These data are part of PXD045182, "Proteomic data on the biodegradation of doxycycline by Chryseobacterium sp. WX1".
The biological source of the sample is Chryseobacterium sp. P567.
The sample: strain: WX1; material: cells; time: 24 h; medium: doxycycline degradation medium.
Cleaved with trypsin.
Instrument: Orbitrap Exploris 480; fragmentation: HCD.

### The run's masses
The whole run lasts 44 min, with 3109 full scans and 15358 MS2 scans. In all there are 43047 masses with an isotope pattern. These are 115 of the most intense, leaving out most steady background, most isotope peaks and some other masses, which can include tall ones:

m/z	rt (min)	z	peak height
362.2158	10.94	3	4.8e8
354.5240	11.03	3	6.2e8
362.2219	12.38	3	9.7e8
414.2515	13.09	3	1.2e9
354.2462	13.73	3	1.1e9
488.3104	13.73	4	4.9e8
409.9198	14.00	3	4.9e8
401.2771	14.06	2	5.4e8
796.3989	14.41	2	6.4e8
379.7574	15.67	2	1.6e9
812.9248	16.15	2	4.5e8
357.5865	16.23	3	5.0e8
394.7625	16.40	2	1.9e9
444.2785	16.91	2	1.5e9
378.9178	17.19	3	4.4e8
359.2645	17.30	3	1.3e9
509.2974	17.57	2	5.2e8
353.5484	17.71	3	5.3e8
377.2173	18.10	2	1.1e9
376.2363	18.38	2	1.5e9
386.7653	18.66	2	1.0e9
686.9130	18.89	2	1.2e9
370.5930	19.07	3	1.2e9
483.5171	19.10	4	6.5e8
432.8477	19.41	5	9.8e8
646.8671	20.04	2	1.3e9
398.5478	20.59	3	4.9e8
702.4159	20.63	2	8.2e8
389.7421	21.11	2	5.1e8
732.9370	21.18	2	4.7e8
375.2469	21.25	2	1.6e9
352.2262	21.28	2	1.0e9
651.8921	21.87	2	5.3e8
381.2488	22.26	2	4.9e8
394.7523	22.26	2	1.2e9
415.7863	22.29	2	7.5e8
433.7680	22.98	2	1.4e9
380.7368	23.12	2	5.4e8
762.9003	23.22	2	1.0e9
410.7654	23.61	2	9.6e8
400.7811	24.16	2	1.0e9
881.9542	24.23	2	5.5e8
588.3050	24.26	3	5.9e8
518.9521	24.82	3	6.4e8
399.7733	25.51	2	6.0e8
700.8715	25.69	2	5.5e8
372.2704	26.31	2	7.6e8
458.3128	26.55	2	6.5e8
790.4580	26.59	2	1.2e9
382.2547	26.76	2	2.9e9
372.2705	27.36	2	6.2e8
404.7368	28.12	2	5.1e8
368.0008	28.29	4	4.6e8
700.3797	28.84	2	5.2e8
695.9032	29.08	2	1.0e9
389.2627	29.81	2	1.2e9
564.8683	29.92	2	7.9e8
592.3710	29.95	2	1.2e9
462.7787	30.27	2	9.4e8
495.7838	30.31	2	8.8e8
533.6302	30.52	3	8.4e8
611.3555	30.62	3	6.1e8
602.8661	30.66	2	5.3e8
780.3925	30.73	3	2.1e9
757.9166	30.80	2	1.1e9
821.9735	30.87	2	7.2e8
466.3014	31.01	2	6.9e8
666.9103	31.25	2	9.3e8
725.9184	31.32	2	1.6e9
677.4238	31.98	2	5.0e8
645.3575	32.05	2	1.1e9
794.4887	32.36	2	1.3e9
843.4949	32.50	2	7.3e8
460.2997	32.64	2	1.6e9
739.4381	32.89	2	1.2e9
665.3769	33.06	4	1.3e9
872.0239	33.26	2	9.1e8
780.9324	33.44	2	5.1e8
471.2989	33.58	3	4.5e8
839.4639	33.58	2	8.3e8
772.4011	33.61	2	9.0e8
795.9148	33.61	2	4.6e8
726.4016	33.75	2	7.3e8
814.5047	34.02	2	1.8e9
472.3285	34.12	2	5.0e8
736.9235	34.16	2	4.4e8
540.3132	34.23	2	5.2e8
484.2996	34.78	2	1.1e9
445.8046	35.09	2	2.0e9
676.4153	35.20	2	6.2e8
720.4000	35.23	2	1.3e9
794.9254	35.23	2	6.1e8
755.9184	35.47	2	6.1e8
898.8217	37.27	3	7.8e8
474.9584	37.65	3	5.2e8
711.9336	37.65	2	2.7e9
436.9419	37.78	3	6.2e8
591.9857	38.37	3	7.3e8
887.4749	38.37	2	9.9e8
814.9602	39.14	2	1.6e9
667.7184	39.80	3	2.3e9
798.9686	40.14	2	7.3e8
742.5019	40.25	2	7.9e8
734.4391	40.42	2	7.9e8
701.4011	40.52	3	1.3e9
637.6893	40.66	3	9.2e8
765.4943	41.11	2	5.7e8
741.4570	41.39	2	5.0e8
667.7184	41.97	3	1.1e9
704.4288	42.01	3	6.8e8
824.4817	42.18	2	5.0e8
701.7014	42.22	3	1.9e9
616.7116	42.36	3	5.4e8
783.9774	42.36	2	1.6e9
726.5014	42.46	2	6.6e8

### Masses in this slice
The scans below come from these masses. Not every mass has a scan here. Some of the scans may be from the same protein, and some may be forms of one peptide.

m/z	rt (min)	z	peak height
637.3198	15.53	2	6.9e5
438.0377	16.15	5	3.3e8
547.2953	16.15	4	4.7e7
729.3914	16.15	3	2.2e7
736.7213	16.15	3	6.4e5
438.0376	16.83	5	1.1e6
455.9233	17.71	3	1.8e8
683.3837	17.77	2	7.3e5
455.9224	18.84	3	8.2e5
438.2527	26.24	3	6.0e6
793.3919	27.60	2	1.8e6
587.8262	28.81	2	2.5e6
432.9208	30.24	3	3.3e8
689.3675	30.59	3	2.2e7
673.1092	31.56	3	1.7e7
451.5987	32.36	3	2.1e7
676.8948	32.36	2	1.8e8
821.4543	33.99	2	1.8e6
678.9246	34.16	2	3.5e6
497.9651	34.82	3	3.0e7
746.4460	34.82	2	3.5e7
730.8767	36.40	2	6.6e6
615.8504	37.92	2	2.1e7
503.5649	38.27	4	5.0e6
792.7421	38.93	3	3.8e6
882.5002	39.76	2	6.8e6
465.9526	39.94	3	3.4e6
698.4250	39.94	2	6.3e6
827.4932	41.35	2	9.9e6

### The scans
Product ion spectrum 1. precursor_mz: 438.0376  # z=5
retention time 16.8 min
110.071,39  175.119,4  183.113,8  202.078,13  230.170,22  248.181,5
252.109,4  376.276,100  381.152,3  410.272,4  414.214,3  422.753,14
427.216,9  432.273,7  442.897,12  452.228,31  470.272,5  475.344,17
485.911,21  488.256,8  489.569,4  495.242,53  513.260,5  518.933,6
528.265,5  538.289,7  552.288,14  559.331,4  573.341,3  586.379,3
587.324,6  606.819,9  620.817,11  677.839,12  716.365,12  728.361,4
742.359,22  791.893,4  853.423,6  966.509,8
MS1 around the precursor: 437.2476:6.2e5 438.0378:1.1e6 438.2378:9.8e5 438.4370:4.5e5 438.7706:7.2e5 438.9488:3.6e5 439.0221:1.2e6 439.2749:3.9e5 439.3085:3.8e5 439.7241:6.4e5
Annotation: 110.071 Imm-H | 230.170 tag ion | 252.109 HN internal | 376.276 y(1) | 381.152 HNE internal | 414.214 b(8)^3 | 427.216 b(5)^2 | 452.228 b(9)^3 | 475.344 y(2) | 488.256 b(2) | 495.242 b(10)^3 | 528.265 b(11)^3 | 552.288 b(7)^2 | 559.331 a(3) | 586.379 y(3)-H2O | 587.324 b(3) | 620.817 b(8)^2 | 677.839 b(9)^2 | 716.365 b(4) | 742.359 b(10)^2 | 791.893 b(11)^2 | 853.423 b(5) | 966.509 b(6)
Proposed sequence: [+229.1629]-EEVEHLHHNEVEVK[+229.1629], 99%
Source protein: Trigger factor (EU348_05580, A0A411DK03, Chryseobacterium indologenes)

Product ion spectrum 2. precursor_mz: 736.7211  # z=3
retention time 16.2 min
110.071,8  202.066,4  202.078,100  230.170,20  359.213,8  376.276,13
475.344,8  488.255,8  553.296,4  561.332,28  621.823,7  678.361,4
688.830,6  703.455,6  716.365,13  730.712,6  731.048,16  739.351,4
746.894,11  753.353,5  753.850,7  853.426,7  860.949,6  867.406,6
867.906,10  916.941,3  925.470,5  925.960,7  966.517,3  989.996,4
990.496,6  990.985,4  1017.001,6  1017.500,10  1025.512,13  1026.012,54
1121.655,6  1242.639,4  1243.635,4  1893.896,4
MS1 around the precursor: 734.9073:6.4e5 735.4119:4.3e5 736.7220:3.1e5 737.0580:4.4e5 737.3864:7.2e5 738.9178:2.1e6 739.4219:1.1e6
Against scan 1, the neutral mass is about 21.99 Da heavier. Shared peaks include scan 1's b(2), b(4), b(5), b(6), y(1) and y(2). Shifted by that mass, divided by the ion's charge: that scan's b(10)^2 to 753.353.
Annotation: 110.071 Imm-H | 230.170 tag ion | 359.213 b(1) | 376.276 y(1) | 475.344 y(2) | 488.255 b(2) | 553.296 y(7)^2 | 621.823 y(8)^2 | 678.361 y(9)^2 | 703.455 y(4) | 716.365 b(4) | 730.712 precursor-H2O^3 | 731.048 precursor-NH3^3 | 746.894 y(10)^2 | 753.353 b(10)^2 | 753.850 b(10)^2 isotope | 853.426 b(5) | 860.949 y(12)^2 | 867.406 b(12)^2 | 867.906 b(12)^2 isotope | 916.941 b(13)^2 | 925.470 y(13)^2 | 966.517 b(6) | 1242.639 y(8) | 1243.635 y(8) isotope
Proposed sequence: [+229.1629]-EEVEHLHHNEVEVK[+229.1629], carrying a sodium ion in place of a proton (+21.982 Da) at an undetermined site, 90%
Source protein: Trigger factor (EU348_05580, A0A411DK03, Chryseobacterium indologenes)

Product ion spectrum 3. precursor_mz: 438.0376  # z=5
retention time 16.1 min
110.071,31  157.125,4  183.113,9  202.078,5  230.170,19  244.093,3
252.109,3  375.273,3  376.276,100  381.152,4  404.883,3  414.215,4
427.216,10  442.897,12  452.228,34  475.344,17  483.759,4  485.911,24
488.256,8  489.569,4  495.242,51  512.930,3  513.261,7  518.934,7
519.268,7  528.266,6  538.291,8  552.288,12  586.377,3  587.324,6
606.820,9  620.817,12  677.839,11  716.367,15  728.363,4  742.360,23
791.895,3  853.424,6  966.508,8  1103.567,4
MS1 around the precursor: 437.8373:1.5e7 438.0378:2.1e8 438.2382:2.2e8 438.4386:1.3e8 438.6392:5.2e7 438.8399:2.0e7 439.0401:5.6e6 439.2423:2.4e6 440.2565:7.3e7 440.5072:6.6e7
The same precursor as scan 1. Shared peaks include that scan's b(9)^2, b(9)^3, b(10)^2, b(10)^3, b(11)^2, b(11)^3, y(1) and y(2).
Annotation: 110.071 Imm-H | 230.170 tag ion | 244.093 NE internal | 252.109 HN internal | 376.276 y(1) | 381.152 HNE internal | 414.215 b(8)^3 | 427.216 b(5)^2 | 452.228 b(9)^3 | 475.344 y(2) | 483.759 b(6)^2 | 488.256 b(2) | 495.242 b(10)^3 | 528.266 b(11)^3 | 552.288 b(7)^2 | 586.377 y(3)-H2O | 587.324 b(3) | 620.817 b(8)^2 | 677.839 b(9)^2 | 716.367 b(4) | 742.360 b(10)^2 | 791.895 b(11)^2 | 853.424 b(5) | 966.508 b(6) | 1103.567 b(7)
Proposed sequence: [+229.1629]-EEVEHLHHNEVEVK[+229.1629], 99%
Source protein: Trigger factor (EU348_05580, A0A411DK03, Chryseobacterium indologenes)

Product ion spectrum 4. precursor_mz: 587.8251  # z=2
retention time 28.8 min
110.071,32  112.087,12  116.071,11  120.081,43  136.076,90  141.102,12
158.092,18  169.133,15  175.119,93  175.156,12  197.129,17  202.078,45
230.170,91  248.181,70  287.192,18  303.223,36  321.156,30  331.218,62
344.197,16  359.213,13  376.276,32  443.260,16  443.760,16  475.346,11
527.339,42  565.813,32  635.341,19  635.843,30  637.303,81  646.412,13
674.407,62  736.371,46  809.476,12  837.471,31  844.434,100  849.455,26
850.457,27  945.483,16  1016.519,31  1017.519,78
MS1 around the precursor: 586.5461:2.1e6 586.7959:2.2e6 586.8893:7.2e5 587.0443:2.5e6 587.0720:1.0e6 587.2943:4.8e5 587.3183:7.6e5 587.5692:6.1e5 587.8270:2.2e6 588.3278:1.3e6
Annotation: 112.087 Imm-R-NH3 | 120.081 Imm-F | 136.076 Imm-Y | 158.092 y(1)-NH3 | 169.133 PV-CO internal | 175.119 y(1) | 197.129 PV internal | 230.170 tag ion | 303.223 a(1) | 321.156 y(2)-NH3 | 331.218 b(1) | 344.197 PVF internal | 527.339 b(3) | 646.412 a(4) | 674.407 b(4) | 809.476 a(5) | 837.471 b(5) | 844.434 y(6)
Proposed sequence: [+229.1629]-TPVFYYR, 98%
Source protein: histidine kinase (EU348_21115, A0A411DT90, Chryseobacterium indologenes)

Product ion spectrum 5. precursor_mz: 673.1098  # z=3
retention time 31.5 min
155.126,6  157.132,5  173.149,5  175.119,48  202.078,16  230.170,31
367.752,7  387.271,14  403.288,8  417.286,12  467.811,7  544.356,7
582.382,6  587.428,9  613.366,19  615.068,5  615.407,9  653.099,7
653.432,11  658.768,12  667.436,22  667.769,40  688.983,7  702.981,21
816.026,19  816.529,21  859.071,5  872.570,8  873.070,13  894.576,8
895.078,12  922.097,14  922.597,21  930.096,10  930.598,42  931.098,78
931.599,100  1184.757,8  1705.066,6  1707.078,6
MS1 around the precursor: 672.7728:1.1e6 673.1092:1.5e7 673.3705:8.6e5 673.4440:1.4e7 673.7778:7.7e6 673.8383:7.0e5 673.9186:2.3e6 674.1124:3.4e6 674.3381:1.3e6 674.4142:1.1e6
Annotation: 175.119 y(1) | 230.170 tag ion | 367.752 b(2)^2 | 387.271 y(3) | 417.286 b(3)^2 | 467.811 b(4)^2 | 587.428 b(1) | 613.366 y(5) | 667.436 precursor-NH3^3 | 667.769 precursor-NH3^3 isotope | 702.981 b(6)^2 | 816.026 b(8)^2 | 816.529 b(8)^2 isotope | 872.570 b(9)^2 | 873.070 b(9)^2 isotope | 922.097 b(10)^2 | 922.597 b(10)^2 isotope | 1184.757 y(8)
Proposed sequence: [+229.1629]-K[+229.1629]FVTLK[+229.1629]PEIVR, 99%
Source protein: Ecotin (EU348_02910, A0A411DIG8, Chryseobacterium indologenes)

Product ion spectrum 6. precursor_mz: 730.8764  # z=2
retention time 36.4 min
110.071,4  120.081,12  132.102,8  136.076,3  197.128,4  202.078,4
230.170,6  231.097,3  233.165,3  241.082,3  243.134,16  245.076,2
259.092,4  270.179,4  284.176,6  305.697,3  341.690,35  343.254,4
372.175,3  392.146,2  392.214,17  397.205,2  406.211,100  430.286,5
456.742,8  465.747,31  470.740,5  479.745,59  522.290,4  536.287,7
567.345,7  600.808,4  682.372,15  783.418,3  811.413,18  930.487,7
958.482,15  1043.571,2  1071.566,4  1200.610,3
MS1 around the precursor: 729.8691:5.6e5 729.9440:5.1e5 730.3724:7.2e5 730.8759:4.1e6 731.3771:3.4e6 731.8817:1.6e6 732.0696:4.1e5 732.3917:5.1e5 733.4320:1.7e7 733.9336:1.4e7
Annotation: 110.071 Imm-H | 120.081 Imm-F | 132.102 y(1) | 230.170 tag ion | 231.097 EE-CO internal | 241.082 EE-H2O internal | 243.134 y(2)-H2O | 245.076 DE internal | 259.092 EE internal | 343.254 b(1) | 372.175 y(3)-H2O | 392.146 DEF internal | 397.205 b(5)-H2O^2 | 406.211 b(5)^2 | 430.286 b(2) | 470.740 b(6)-H2O^2 | 479.745 b(6)^2 | 536.287 b(7)^2 | 567.345 b(3) | 600.808 b(8)^2 | 682.372 b(4) | 783.418 a(5) | 811.413 b(5) | 930.487 a(6) | 958.482 b(6) | 1043.571 a(7) | 1071.566 b(7) | 1200.610 b(8)
Proposed sequence: [+229.1629]-ISHDEFLEEL, 99%
Source protein: Trigger factor (EU348_05580, A0A411DK03, Chryseobacterium indologenes)

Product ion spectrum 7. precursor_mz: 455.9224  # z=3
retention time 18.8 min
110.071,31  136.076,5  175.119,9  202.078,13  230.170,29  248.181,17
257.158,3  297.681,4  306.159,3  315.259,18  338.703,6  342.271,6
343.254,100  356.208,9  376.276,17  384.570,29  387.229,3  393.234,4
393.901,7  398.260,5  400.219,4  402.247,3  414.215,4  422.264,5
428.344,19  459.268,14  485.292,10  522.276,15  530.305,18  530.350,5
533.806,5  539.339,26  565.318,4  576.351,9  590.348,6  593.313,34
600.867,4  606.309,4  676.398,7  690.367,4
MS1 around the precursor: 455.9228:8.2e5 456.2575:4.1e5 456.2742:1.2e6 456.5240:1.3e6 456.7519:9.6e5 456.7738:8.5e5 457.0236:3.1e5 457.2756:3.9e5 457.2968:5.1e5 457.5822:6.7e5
Annotation: 110.071 Imm-H | 136.076 Imm-Y | 230.170 tag ion | 338.703 y(3)^2 | 376.276 y(1) | 387.229 y(4)^2 | 393.234 b(1) | 414.215 b(5)^2 | 522.276 b(2) | 539.339 y(2) | 565.318 a(3) | 593.313 b(3) | 676.398 y(3) | 690.367 b(4)
Proposed sequence: [+229.1629]-YEAPHYK[+229.1629], 99%
Source protein: Trigger factor (EU348_05580, A0A411DK03, Chryseobacterium indologenes)

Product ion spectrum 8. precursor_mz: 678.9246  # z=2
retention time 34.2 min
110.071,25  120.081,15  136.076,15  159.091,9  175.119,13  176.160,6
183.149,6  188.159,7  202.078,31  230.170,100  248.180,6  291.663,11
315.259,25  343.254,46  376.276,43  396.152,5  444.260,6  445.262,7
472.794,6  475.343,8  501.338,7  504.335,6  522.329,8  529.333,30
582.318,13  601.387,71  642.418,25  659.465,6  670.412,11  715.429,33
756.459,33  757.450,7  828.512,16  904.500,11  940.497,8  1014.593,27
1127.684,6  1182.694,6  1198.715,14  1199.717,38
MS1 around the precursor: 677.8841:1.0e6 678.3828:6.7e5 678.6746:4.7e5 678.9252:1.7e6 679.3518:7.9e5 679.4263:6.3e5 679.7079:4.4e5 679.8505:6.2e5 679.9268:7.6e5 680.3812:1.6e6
Annotation: 159.091 Imm-W | 230.170 tag ion | 315.259 a(1) | 343.254 b(1) | 376.276 y(1) | 501.338 a(2) | 504.335 y(2) | 529.333 b(2) | 601.387 y(3) | 642.418 b(3) | 670.412 precursor-NH3^2 | 715.429 y(4) | 756.459 b(4) | 828.512 y(5) | 1014.593 y(6)
Proposed sequence: [+229.1629]-IWLNPQK[+229.1629], 99%
Source protein: Efflux RND transporter permease subunit (EU348_18560, A0A411DRR7, Chryseobacterium indologenes)

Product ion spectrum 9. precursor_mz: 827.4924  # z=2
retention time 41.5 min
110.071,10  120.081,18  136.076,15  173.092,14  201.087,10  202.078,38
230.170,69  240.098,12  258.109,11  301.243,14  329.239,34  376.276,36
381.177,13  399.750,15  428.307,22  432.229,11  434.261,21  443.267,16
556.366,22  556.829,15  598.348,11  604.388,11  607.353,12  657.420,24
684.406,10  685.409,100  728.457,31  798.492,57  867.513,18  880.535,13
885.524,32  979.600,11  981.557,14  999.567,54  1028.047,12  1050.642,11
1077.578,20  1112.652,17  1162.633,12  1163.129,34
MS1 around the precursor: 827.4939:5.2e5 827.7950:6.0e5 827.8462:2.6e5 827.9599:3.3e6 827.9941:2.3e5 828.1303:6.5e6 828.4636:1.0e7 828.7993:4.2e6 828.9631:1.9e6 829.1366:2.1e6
Annotation: 120.081 Imm-F | 136.076 Imm-Y | 230.170 tag ion | 376.276 y(1)
Proposed sequence: [+229.1629]-AVVMYFPIQK[+229.1629], 55%
Source protein: 2,3,4,5-tetrahydropyridine-2,6-dicarboxylate N-succinyltransferase (EU348_22280, A0A411DTN9, Chryseobacterium indologenes), if the peptide is right

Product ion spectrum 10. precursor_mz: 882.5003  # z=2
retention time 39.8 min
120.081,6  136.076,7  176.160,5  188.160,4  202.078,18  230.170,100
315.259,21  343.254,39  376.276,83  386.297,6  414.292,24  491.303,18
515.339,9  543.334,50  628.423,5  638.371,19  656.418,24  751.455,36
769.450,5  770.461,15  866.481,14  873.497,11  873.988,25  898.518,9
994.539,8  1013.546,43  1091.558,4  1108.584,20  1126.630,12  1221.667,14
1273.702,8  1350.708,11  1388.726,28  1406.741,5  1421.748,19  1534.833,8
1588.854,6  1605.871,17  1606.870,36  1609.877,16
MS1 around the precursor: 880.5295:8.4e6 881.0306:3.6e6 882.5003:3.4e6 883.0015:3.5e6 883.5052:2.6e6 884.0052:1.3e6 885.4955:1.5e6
Annotation: 120.081 Imm-F | 230.170 tag ion | 315.259 a(1) | 343.254 b(1) | 376.276 y(1) | 386.297 a(2) | 414.292 b(2) | 491.303 y(2) | 515.339 a(3) | 543.334 b(3) | 628.423 a(4) | 638.371 y(3) | 656.418 b(4) | 751.455 y(4) | 770.461 b(5) | 866.481 y(5) | 873.497 precursor-H2O^2 | 873.988 precursor-NH3^2 | 898.518 b(6) | 994.539 y(6) | 1013.546 b(7) | 1091.558 y(7)-NH3 | 1108.584 y(7) | 1126.630 b(8) | 1221.667 y(8) | 1273.702 b(9) | 1350.708 y(9) | 1388.726 b(10) | 1421.748 y(10)
Proposed sequence: [+229.1629]-LAELNQDLFDK[+229.1629], 99%
Source protein: Trigger factor (EU348_05580, A0A411DK03, Chryseobacterium indologenes)

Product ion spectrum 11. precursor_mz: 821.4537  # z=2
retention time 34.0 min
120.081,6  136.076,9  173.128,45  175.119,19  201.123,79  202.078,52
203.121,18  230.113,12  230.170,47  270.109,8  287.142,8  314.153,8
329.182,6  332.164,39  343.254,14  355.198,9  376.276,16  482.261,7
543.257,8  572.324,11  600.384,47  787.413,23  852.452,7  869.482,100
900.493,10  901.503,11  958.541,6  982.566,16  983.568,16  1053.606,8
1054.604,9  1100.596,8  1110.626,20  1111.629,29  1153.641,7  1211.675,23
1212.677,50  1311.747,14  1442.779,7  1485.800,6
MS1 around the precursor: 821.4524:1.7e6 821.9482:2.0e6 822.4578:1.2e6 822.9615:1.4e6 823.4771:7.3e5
Annotation: 173.128 a(2) | 175.119 y(1) | 201.123 b(2) | 230.113 TGA internal | 270.109 PGD internal | 314.153 b(3)-H2O | 329.182 VTGA internal | 332.164 b(3) | 482.261 PGDIV internal | 600.384 y(5) | 869.482 y(8) | 982.566 y(9) | 983.568 y(9) isotope | 1053.606 y(10) | 1054.604 y(10) isotope | 1110.626 y(11) | 1211.675 y(12)
Proposed sequence: TVMVTGAIPGDIVNVR, 99%
Source protein: 23S rRNA (Uracil(1939)-C(5))-methyltransferase RlmD (rlmD, A0A411DI34, Chryseobacterium indologenes)

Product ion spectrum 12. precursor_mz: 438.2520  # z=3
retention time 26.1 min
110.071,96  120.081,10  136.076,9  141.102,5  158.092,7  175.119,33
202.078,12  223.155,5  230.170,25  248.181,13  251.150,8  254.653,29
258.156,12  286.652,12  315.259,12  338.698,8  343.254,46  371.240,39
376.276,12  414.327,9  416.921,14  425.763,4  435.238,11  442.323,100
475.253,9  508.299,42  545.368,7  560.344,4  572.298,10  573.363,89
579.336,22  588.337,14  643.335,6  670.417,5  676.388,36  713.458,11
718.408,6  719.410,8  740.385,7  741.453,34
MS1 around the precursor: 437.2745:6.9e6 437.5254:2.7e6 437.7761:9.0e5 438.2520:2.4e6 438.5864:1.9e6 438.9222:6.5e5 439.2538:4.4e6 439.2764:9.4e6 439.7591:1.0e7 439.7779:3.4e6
Annotation: 110.071 Imm-H | 158.092 y(1)-NH3 | 175.119 y(1) | 223.155 HL-CO internal | 230.170 tag ion | 251.150 HL internal | 254.653 y(4)-CH4SO^2 | 258.156 y(2)-CH4SO | 286.652 y(4)^2 | 315.259 a(1) | 343.254 b(1) | 371.240 y(3)-CH4SO | 414.327 a(2) | 416.921 precursor-CH4SO^3 | 435.238 y(3) | 442.323 b(2) | 508.299 y(4)-CH4SO | 545.368 a(3) | 572.298 y(4) | 573.363 b(3) | 579.336 y(5)-CH4SO | 643.335 y(5) | 670.417 b(4) | 676.388 y(6)-CH4SO | 713.458 a(5) | 740.385 y(6) | 741.453 b(5)
Proposed sequence: [+229.1629]-IVMPAHLM[+15.9949]R, 99%
Source protein: Acyl-ACP desaturase (EG352_01820, A0A1Z3W039, Chryseobacterium indologenes)

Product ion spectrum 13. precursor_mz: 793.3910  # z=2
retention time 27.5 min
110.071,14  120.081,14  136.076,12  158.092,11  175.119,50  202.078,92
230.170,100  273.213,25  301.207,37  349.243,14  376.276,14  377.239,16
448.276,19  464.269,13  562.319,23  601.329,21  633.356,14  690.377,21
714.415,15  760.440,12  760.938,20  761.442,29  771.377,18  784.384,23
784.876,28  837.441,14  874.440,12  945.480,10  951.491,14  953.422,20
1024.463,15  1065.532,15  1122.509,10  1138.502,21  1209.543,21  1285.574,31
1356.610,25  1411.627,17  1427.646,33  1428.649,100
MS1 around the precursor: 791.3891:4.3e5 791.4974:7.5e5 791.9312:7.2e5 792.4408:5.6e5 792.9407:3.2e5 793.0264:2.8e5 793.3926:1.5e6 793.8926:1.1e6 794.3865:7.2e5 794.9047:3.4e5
Annotation: 120.081 Imm-F | 158.092 y(1)-NH3 | 175.119 y(1) | 230.170 tag ion | 273.213 a(1) | 301.207 b(1) | 448.276 b(2) | 562.319 b(3) | 633.356 b(4) | 690.377 b(5) | 784.384 precursor-H2O^2 | 784.876 precursor-NH3^2 | 837.441 b(6) | 951.491 b(7) | 953.422 y(8) | 1024.463 y(9) | 1065.532 b(8) | 1138.502 y(10) | 1285.574 y(11)
Proposed sequence: [+229.1629]-AFNAGFNNMTNR, 99%
Source protein: Efflux RND transporter permease subunit (EU348_18560, A0A411DRR7, Chryseobacterium indologenes)

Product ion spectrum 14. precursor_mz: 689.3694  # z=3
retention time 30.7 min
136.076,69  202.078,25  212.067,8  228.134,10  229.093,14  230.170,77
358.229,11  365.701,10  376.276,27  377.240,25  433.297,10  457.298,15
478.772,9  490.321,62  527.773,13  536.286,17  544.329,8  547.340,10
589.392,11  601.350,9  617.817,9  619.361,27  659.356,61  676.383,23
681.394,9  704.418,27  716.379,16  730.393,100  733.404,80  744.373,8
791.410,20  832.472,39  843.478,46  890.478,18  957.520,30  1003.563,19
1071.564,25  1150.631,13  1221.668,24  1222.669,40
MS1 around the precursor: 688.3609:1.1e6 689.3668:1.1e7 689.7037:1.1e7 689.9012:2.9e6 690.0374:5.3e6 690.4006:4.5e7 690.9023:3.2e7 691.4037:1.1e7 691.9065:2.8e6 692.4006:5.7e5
Annotation: 136.076 Imm-Y | 228.134 LN internal | 229.093 NN internal | 230.170 tag ion | 358.229 b(1) | 376.276 y(1) | 457.298 b(2) | 490.321 y(2) | 544.329 b(3) | 601.350 y(3)-H2O | 619.361 y(3) | 659.356 b(4) | 716.379 y(4)-NH3 | 730.393 b(5) | 733.404 y(4) | 832.472 y(5) | 843.478 b(6) | 957.520 b(7) | 1071.564 b(8)
Proposed sequence: [+229.1629]-QVSDALNNYVNENK[+229.1629], 99%
Source protein: Trigger factor (EU348_05580, A0A411DK03, Chryseobacterium indologenes)

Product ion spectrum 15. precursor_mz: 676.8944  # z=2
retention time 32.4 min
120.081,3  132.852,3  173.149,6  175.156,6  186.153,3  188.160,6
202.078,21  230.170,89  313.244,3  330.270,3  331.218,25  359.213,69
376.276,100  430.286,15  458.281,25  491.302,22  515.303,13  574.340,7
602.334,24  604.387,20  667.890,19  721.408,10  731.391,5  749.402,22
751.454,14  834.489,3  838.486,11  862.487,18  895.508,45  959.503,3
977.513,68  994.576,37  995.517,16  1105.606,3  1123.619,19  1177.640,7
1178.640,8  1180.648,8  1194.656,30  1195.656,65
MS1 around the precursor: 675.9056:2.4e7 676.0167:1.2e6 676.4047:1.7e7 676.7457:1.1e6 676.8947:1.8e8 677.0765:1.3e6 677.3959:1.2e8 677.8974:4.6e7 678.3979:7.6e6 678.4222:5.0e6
Annotation: 120.081 Imm-F | 230.170 tag ion | 331.218 a(1) | 359.213 b(1) | 376.276 y(1) | 430.286 a(2) | 458.281 b(2) | 491.302 y(2) | 515.303 b(3) | 574.340 a(4) | 602.334 b(4) | 604.387 y(3) | 667.890 precursor-H2O^2 | 721.408 a(5) | 731.391 b(5)-H2O | 749.402 b(5) | 751.454 y(4) | 834.489 a(6) | 838.486 y(5) | 862.487 b(6) | 895.508 y(6) | 959.503 b(7)-H2O | 977.513 b(7) | 994.576 y(7)
Proposed sequence: [+229.1629]-EVGSFLDK[+229.1629], 99%
Source protein: a variant or close relative of Acyl-ACP desaturase (EG352_01820, A0A1Z3W039, Chryseobacterium indologenes)

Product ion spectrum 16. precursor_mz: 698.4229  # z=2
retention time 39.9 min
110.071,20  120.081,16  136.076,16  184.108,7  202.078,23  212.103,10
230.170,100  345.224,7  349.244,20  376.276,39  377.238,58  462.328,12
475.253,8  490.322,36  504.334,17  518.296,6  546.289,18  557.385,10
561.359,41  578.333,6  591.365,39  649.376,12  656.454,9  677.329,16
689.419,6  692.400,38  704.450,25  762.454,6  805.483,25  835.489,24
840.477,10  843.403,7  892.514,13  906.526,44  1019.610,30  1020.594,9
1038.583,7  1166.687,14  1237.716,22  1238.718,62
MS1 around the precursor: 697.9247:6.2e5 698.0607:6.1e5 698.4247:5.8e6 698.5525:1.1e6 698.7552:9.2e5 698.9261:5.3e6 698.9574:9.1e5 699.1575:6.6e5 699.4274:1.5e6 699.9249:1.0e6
Annotation: 120.081 Imm-F | 230.170 tag ion | 349.244 a(1) | 376.276 y(1) | 377.238 b(1) | 462.328 a(2) | 490.322 b(2) | 504.334 y(2) | 561.359 b(3) | 591.365 y(3) | 689.419 precursor-H2O^2 | 692.400 b(4) | 704.450 y(4) | 805.483 b(5) | 835.489 y(5) | 892.514 b(6) | 906.526 y(6) | 1019.610 y(7)
Proposed sequence: [+229.1629]-FIAMLSQK[+229.1629], 99%
Source protein: histidine kinase (EU348_21115, A0A411DT90, Chryseobacterium indologenes)

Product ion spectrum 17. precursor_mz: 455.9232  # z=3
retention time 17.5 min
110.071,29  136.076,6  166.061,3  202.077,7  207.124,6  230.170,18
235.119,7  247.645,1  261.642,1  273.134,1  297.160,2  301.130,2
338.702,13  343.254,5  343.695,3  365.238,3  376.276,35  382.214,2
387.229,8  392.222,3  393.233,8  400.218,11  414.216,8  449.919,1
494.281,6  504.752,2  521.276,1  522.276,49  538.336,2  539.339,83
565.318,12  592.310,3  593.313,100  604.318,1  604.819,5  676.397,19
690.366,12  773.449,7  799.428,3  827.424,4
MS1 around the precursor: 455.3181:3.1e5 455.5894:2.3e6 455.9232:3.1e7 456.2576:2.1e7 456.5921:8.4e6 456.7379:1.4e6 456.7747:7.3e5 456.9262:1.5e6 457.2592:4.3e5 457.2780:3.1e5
Same precursor as scan 7. The peaks in common include scan 7's b(3), b(4), b(5)^2, y(1), y(2), y(3), y(3)^2 and y(4)^2.
Annotation: 110.071 Imm-H | 136.076 Imm-Y | 207.124 PH-CO internal | 230.170 tag ion | 235.119 PH internal | 273.134 HY-CO internal | 301.130 HY internal | 338.702 y(3)^2 | 365.238 a(1) | 376.276 y(1) | 387.229 y(4)^2 | 393.233 b(1) | 414.216 b(5)^2 | 449.919 precursor-H2O^3 | 494.281 a(2) | 522.276 b(2) | 539.339 y(2) | 565.318 a(3) | 593.313 b(3) | 676.397 y(3) | 690.366 b(4) | 773.449 y(4) | 799.428 a(5) | 827.424 b(5)
Proposed sequence: [+229.1629]-YEAPHYK[+229.1629], 99%
Source protein: Trigger factor (EU348_05580, A0A411DK03, Chryseobacterium indologenes)

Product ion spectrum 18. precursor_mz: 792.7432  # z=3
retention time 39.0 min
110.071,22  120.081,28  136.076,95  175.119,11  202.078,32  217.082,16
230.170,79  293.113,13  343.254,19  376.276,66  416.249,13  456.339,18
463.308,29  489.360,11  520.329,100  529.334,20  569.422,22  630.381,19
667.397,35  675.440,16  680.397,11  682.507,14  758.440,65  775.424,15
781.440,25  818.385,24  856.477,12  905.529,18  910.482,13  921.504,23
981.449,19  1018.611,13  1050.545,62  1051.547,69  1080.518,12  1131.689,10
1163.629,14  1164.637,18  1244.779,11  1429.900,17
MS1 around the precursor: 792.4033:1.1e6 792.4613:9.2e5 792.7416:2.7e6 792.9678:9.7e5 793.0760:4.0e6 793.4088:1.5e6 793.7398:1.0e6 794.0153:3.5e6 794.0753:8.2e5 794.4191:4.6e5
Annotation: 120.081 Imm-F | 136.076 Imm-Y | 217.082 SE internal | 230.170 tag ion | 293.113 YE internal | 376.276 y(1) | 416.249 b(1) | 463.308 y(2) | 520.329 y(3) | 529.334 b(2) | 630.381 b(3) | 667.397 y(4) | 758.440 b(4) | 781.440 y(5) | 910.482 y(6) | 921.504 b(5) | 1050.545 b(6) | 1051.547 b(6) isotope | 1163.629 b(7) | 1164.637 b(7) isotope
Proposed sequence: [+229.1629]-WLTQYEISSEENFGSK[+229.1629], 99%
Source protein: 23S rRNA (Uracil(1939)-C(5))-methyltransferase RlmD (rlmD, A0A411DI34, Chryseobacterium indologenes)

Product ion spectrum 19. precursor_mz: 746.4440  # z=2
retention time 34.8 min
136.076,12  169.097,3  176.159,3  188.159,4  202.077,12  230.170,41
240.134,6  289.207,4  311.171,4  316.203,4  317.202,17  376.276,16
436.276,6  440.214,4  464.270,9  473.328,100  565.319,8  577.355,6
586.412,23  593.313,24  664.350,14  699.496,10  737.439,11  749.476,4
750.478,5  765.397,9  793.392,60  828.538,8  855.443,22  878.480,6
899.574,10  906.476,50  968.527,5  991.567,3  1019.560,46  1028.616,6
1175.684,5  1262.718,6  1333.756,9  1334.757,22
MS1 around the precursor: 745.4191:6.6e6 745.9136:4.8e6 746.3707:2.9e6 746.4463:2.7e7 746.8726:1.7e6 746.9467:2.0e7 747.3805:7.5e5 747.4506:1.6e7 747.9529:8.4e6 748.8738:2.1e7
Annotation: 230.170 tag ion | 289.207 a(1) | 317.202 b(1) | 376.276 y(1) | 436.276 a(2) | 464.270 b(2) | 473.328 y(2) | 565.319 a(3) | 586.412 y(3) | 593.313 b(3) | 664.350 b(4) | 699.496 y(4) | 737.439 precursor-H2O^2 | 765.397 a(5) | 793.392 b(5) | 828.538 y(5) | 878.480 a(6) | 899.574 y(6) | 906.476 b(6) | 991.567 a(7) | 1019.560 b(7) | 1028.616 y(7) | 1175.684 y(8)
Proposed sequence: [+229.1629]-SFEAEILPK[+229.1629], 99%
Source protein: FabZ (EU348_12815, A0A411DNY1, Chryseobacterium indologenes)

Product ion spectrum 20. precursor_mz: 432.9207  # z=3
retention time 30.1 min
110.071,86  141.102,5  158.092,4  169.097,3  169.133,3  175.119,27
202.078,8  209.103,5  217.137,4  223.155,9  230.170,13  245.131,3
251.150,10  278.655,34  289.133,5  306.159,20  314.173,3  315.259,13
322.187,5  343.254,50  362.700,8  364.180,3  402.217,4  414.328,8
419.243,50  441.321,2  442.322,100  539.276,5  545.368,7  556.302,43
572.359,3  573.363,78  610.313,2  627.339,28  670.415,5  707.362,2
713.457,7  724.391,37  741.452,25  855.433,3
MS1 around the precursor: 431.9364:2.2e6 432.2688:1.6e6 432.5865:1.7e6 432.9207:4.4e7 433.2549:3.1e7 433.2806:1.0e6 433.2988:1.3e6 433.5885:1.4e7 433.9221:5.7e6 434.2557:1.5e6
Relative to scan 12, the neutral mass is about 15.99 Da lighter. Shared peaks include that scan's b(1), b(2), b(3), b(4), b(5) and y(1). Moved by the same mass, divided by the ion's charge: scan 12's y(3) to 419.243, y(4) to 556.302, y(4)^2 to 278.655, y(5) to 627.339, y(6) to 724.391.
Annotation: 110.071 Imm-H | 141.102 PA-CO internal | 158.092 y(1)-NH3 | 169.097 PA internal | 175.119 y(1) | 209.103 AH internal | 217.137 LM-CO internal | 223.155 HL-CO internal | 230.170 tag ion | 245.131 LM internal | 251.150 HL internal | 278.655 y(4)^2 | 289.133 y(2)-NH3 | 306.159 y(2) | 314.173 y(5)^2 | 315.259 a(1) | 322.187 AHL internal | 343.254 b(1) | 362.700 y(6)^2 | 402.217 y(3)-NH3 | 414.328 a(2) | 419.243 y(3) | 442.322 b(2) | 539.276 y(4)-NH3 | 545.368 a(3) | 556.302 y(4) | 573.363 b(3) | 610.313 y(5)-NH3 | 627.339 y(5) | 670.415 b(4) | 707.362 y(6)-NH3 | 713.457 a(5) | 724.391 y(6) | 741.452 b(5) | 855.433 y(7)
Proposed sequence: [+229.1629]-IVMPAHLMR, 99%
Source protein: Acyl-ACP desaturase (EG352_01820, A0A1Z3W039, Chryseobacterium indologenes)

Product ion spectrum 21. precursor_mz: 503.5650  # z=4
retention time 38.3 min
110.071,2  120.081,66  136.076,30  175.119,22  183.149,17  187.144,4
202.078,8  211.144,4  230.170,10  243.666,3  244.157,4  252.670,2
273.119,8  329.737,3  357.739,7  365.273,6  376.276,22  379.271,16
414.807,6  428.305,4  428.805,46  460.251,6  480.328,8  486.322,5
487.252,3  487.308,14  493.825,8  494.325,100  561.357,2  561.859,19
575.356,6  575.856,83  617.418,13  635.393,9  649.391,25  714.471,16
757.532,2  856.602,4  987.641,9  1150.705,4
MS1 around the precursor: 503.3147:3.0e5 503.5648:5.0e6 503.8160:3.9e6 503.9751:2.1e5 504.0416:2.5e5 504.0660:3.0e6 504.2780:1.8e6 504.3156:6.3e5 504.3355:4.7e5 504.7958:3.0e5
Annotation: 120.081 Imm-F | 136.076 Imm-Y | 183.149 PI-CO internal | 211.144 PI internal | 230.170 tag ion | 244.157 y(2)-NH3^2 | 252.670 y(2)^2 | 329.737 b(2)^2 | 357.739 y(4)^2 | 376.276 y(1) | 379.271 b(3)^2 | 428.805 b(4)^2 | 486.322 y(2)-H2O | 487.308 y(2)-NH3 | 494.325 b(5)^2 | 575.856 b(6)^2 | 617.418 y(3) | 649.391 b(7)^2 | 714.471 y(4) | 757.532 b(3) | 856.602 b(4) | 987.641 b(5) | 1150.705 b(6)
Proposed sequence: [+229.1629]-K[+229.1629]AVVMYFPIQK[+229.1629], 99%
Source protein: 2,3,4,5-tetrahydropyridine-2,6-dicarboxylate N-succinyltransferase (EU348_22280, A0A411DTN9, Chryseobacterium indologenes)

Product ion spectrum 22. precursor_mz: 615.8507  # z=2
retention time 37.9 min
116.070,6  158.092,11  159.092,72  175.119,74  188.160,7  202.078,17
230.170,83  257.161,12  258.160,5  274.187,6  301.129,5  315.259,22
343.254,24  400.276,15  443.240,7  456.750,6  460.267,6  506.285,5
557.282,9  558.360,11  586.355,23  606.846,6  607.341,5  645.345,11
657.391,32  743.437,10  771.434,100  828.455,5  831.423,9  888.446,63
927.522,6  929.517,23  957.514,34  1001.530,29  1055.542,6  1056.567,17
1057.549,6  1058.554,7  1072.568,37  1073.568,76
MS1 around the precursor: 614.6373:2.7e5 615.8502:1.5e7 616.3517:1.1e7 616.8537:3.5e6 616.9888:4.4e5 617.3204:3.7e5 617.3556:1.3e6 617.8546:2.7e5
Annotation: 158.092 y(1)-NH3 | 159.092 Imm-W | 175.119 y(1) | 230.170 tag ion | 257.161 y(2)-NH3 | 274.187 y(2) | 301.129 NW internal | 315.259 a(1) | 343.254 b(1) | 400.276 b(2) | 443.240 y(3)-NH3 | 460.267 y(3) | 557.282 y(4)-NH3 | 558.360 a(3) | 586.355 b(3) | 606.846 precursor-H2O^2 | 607.341 precursor-NH3^2 | 645.345 y(5) | 657.391 b(4) | 743.437 a(5) | 771.434 b(5) | 831.423 y(6) | 888.446 y(7) | 929.517 a(6) | 957.514 b(6)
Proposed sequence: [+229.1629]-LGWANWVR, 60% / [+229.1629]-IGWANWVR, 40%
These differ only by I and L, which have the same mass.
Source protein: Acyl-ACP desaturase (EG352_01820, A0A1Z3W039, Chryseobacterium indologenes)

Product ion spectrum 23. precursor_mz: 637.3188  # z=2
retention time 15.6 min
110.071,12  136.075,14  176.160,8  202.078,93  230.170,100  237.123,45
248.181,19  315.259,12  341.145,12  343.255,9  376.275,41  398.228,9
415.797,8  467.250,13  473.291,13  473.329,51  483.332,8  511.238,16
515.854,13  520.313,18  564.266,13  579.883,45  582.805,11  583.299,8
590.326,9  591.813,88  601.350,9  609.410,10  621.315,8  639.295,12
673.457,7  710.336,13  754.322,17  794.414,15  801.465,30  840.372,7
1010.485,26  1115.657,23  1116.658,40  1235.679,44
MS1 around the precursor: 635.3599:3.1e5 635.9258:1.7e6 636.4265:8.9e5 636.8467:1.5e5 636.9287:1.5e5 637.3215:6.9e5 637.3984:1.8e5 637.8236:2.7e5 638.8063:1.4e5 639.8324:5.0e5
Annotation: none
Proposed sequence: no reliable match

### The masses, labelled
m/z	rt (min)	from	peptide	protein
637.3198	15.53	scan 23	not assigned	-
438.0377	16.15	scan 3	[+229.1629]-EEVEHLHHNEVEVK[+229.1629]	Trigger factor (A0A411DK03)
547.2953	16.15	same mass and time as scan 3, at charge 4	[+229.1629]-EEVEHLHHNEVEVK[+229.1629]	Trigger factor (A0A411DK03)
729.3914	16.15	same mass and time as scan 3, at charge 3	[+229.1629]-EEVEHLHHNEVEVK[+229.1629]	Trigger factor (A0A411DK03)
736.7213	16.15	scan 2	[+229.1629]-EEVEHLHHNEVEVK[+229.1629] and a sodium ion in place of a proton (+21.982 Da), position not fixed by the fragments	Trigger factor (A0A411DK03)
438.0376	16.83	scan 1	[+229.1629]-EEVEHLHHNEVEVK[+229.1629]	Trigger factor (A0A411DK03)
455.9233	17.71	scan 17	[+229.1629]-YEAPHYK[+229.1629]	Trigger factor (A0A411DK03)
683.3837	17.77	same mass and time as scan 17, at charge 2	[+229.1629]-YEAPHYK[+229.1629]	Trigger factor (A0A411DK03)
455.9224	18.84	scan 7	[+229.1629]-YEAPHYK[+229.1629]	Trigger factor (A0A411DK03)
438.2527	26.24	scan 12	[+229.1629]-IVMPAHLM[+15.9949]R	Acyl-ACP desaturase (A0A1Z3W039)
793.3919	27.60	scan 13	[+229.1629]-AFNAGFNNMTNR	Efflux RND transporter permease subunit (A0A411DRR7)
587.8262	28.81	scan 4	[+229.1629]-TPVFYYR	histidine kinase (A0A411DT90)
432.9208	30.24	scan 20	[+229.1629]-IVMPAHLMR	Acyl-ACP desaturase (A0A1Z3W039)
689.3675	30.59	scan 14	[+229.1629]-QVSDALNNYVNENK[+229.1629]	Trigger factor (A0A411DK03)
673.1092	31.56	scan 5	[+229.1629]-K[+229.1629]FVTLK[+229.1629]PEIVR	Ecotin (A0A411DIG8)
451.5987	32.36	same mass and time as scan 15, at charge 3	[+229.1629]-EVGSFLDK[+229.1629]	a variant or close relative of Acyl-ACP desaturase (A0A1Z3W039)
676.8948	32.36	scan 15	[+229.1629]-EVGSFLDK[+229.1629]	a variant or close relative of Acyl-ACP desaturase (A0A1Z3W039)
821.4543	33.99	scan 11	TVMVTGAIPGDIVNVR	rlmD
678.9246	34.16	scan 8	[+229.1629]-IWLNPQK[+229.1629]	Efflux RND transporter permease subunit (A0A411DRR7)
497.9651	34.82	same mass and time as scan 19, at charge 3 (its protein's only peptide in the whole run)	[+229.1629]-SFEAEILPK[+229.1629]	FabZ (A0A411DNY1) (rests on one peptide)
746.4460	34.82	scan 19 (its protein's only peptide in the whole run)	[+229.1629]-SFEAEILPK[+229.1629]	FabZ (A0A411DNY1) (rests on one peptide)
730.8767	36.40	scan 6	[+229.1629]-ISHDEFLEEL	Trigger factor (A0A411DK03)
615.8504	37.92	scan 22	[+229.1629]-LGWANWVR (I or L uncertain)	Acyl-ACP desaturase (A0A1Z3W039)
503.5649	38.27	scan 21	[+229.1629]-K[+229.1629]AVVMYFPIQK[+229.1629]	2,3,4,5-tetrahydropyridine-2,6-dicarboxylate N-succinyltransferase (A0A411DTN9)
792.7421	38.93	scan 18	[+229.1629]-WLTQYEISSEENFGSK[+229.1629]	rlmD
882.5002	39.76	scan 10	[+229.1629]-LAELNQDLFDK[+229.1629]	Trigger factor (A0A411DK03)
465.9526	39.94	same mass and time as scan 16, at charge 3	[+229.1629]-FIAMLSQK[+229.1629]	histidine kinase (A0A411DT90)
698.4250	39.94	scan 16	[+229.1629]-FIAMLSQK[+229.1629]	histidine kinase (A0A411DT90)
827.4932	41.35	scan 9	[+229.1629]-AVVMYFPIQK[+229.1629] (uncertain)	2,3,4,5-tetrahydropyridine-2,6-dicarboxylate N-succinyltransferase (A0A411DTN9), if the peptide is right

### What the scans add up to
- Scans 1, 2, 3, 6, 7, 10, 14 and 17: 5 peptides of Trigger factor (EU348_05580, A0A411DK03, Chryseobacterium indologenes). These scans cover residues 70-83, 124-130, 231-244, 253-263 and 433-442 of its 444 residues.
- Scans 4 and 16: 2 peptides of histidine kinase (EU348_21115, A0A411DT90, Chryseobacterium indologenes). These scans cover residues 545-551 and 795-802 of its 1000 residues.
- Scans 8 and 13: 2 peptides of Efflux RND transporter permease subunit (EU348_18560, A0A411DRR7, Chryseobacterium indologenes). These scans cover residues 188-194 and 516-527 of its 1052 residues.
- Scans 11 and 18: 2 peptides of 23S rRNA (Uracil(1939)-C(5))-methyltransferase RlmD (rlmD, A0A411DI34, Chryseobacterium indologenes). These scans cover residues 34-49 and 144-159 of its 470 residues.
- Scans 12, 15, 20 and 22: 3 peptides of Acyl-ACP desaturase (EG352_01820, A0A1Z3W039, Chryseobacterium indologenes) or of its close relatives.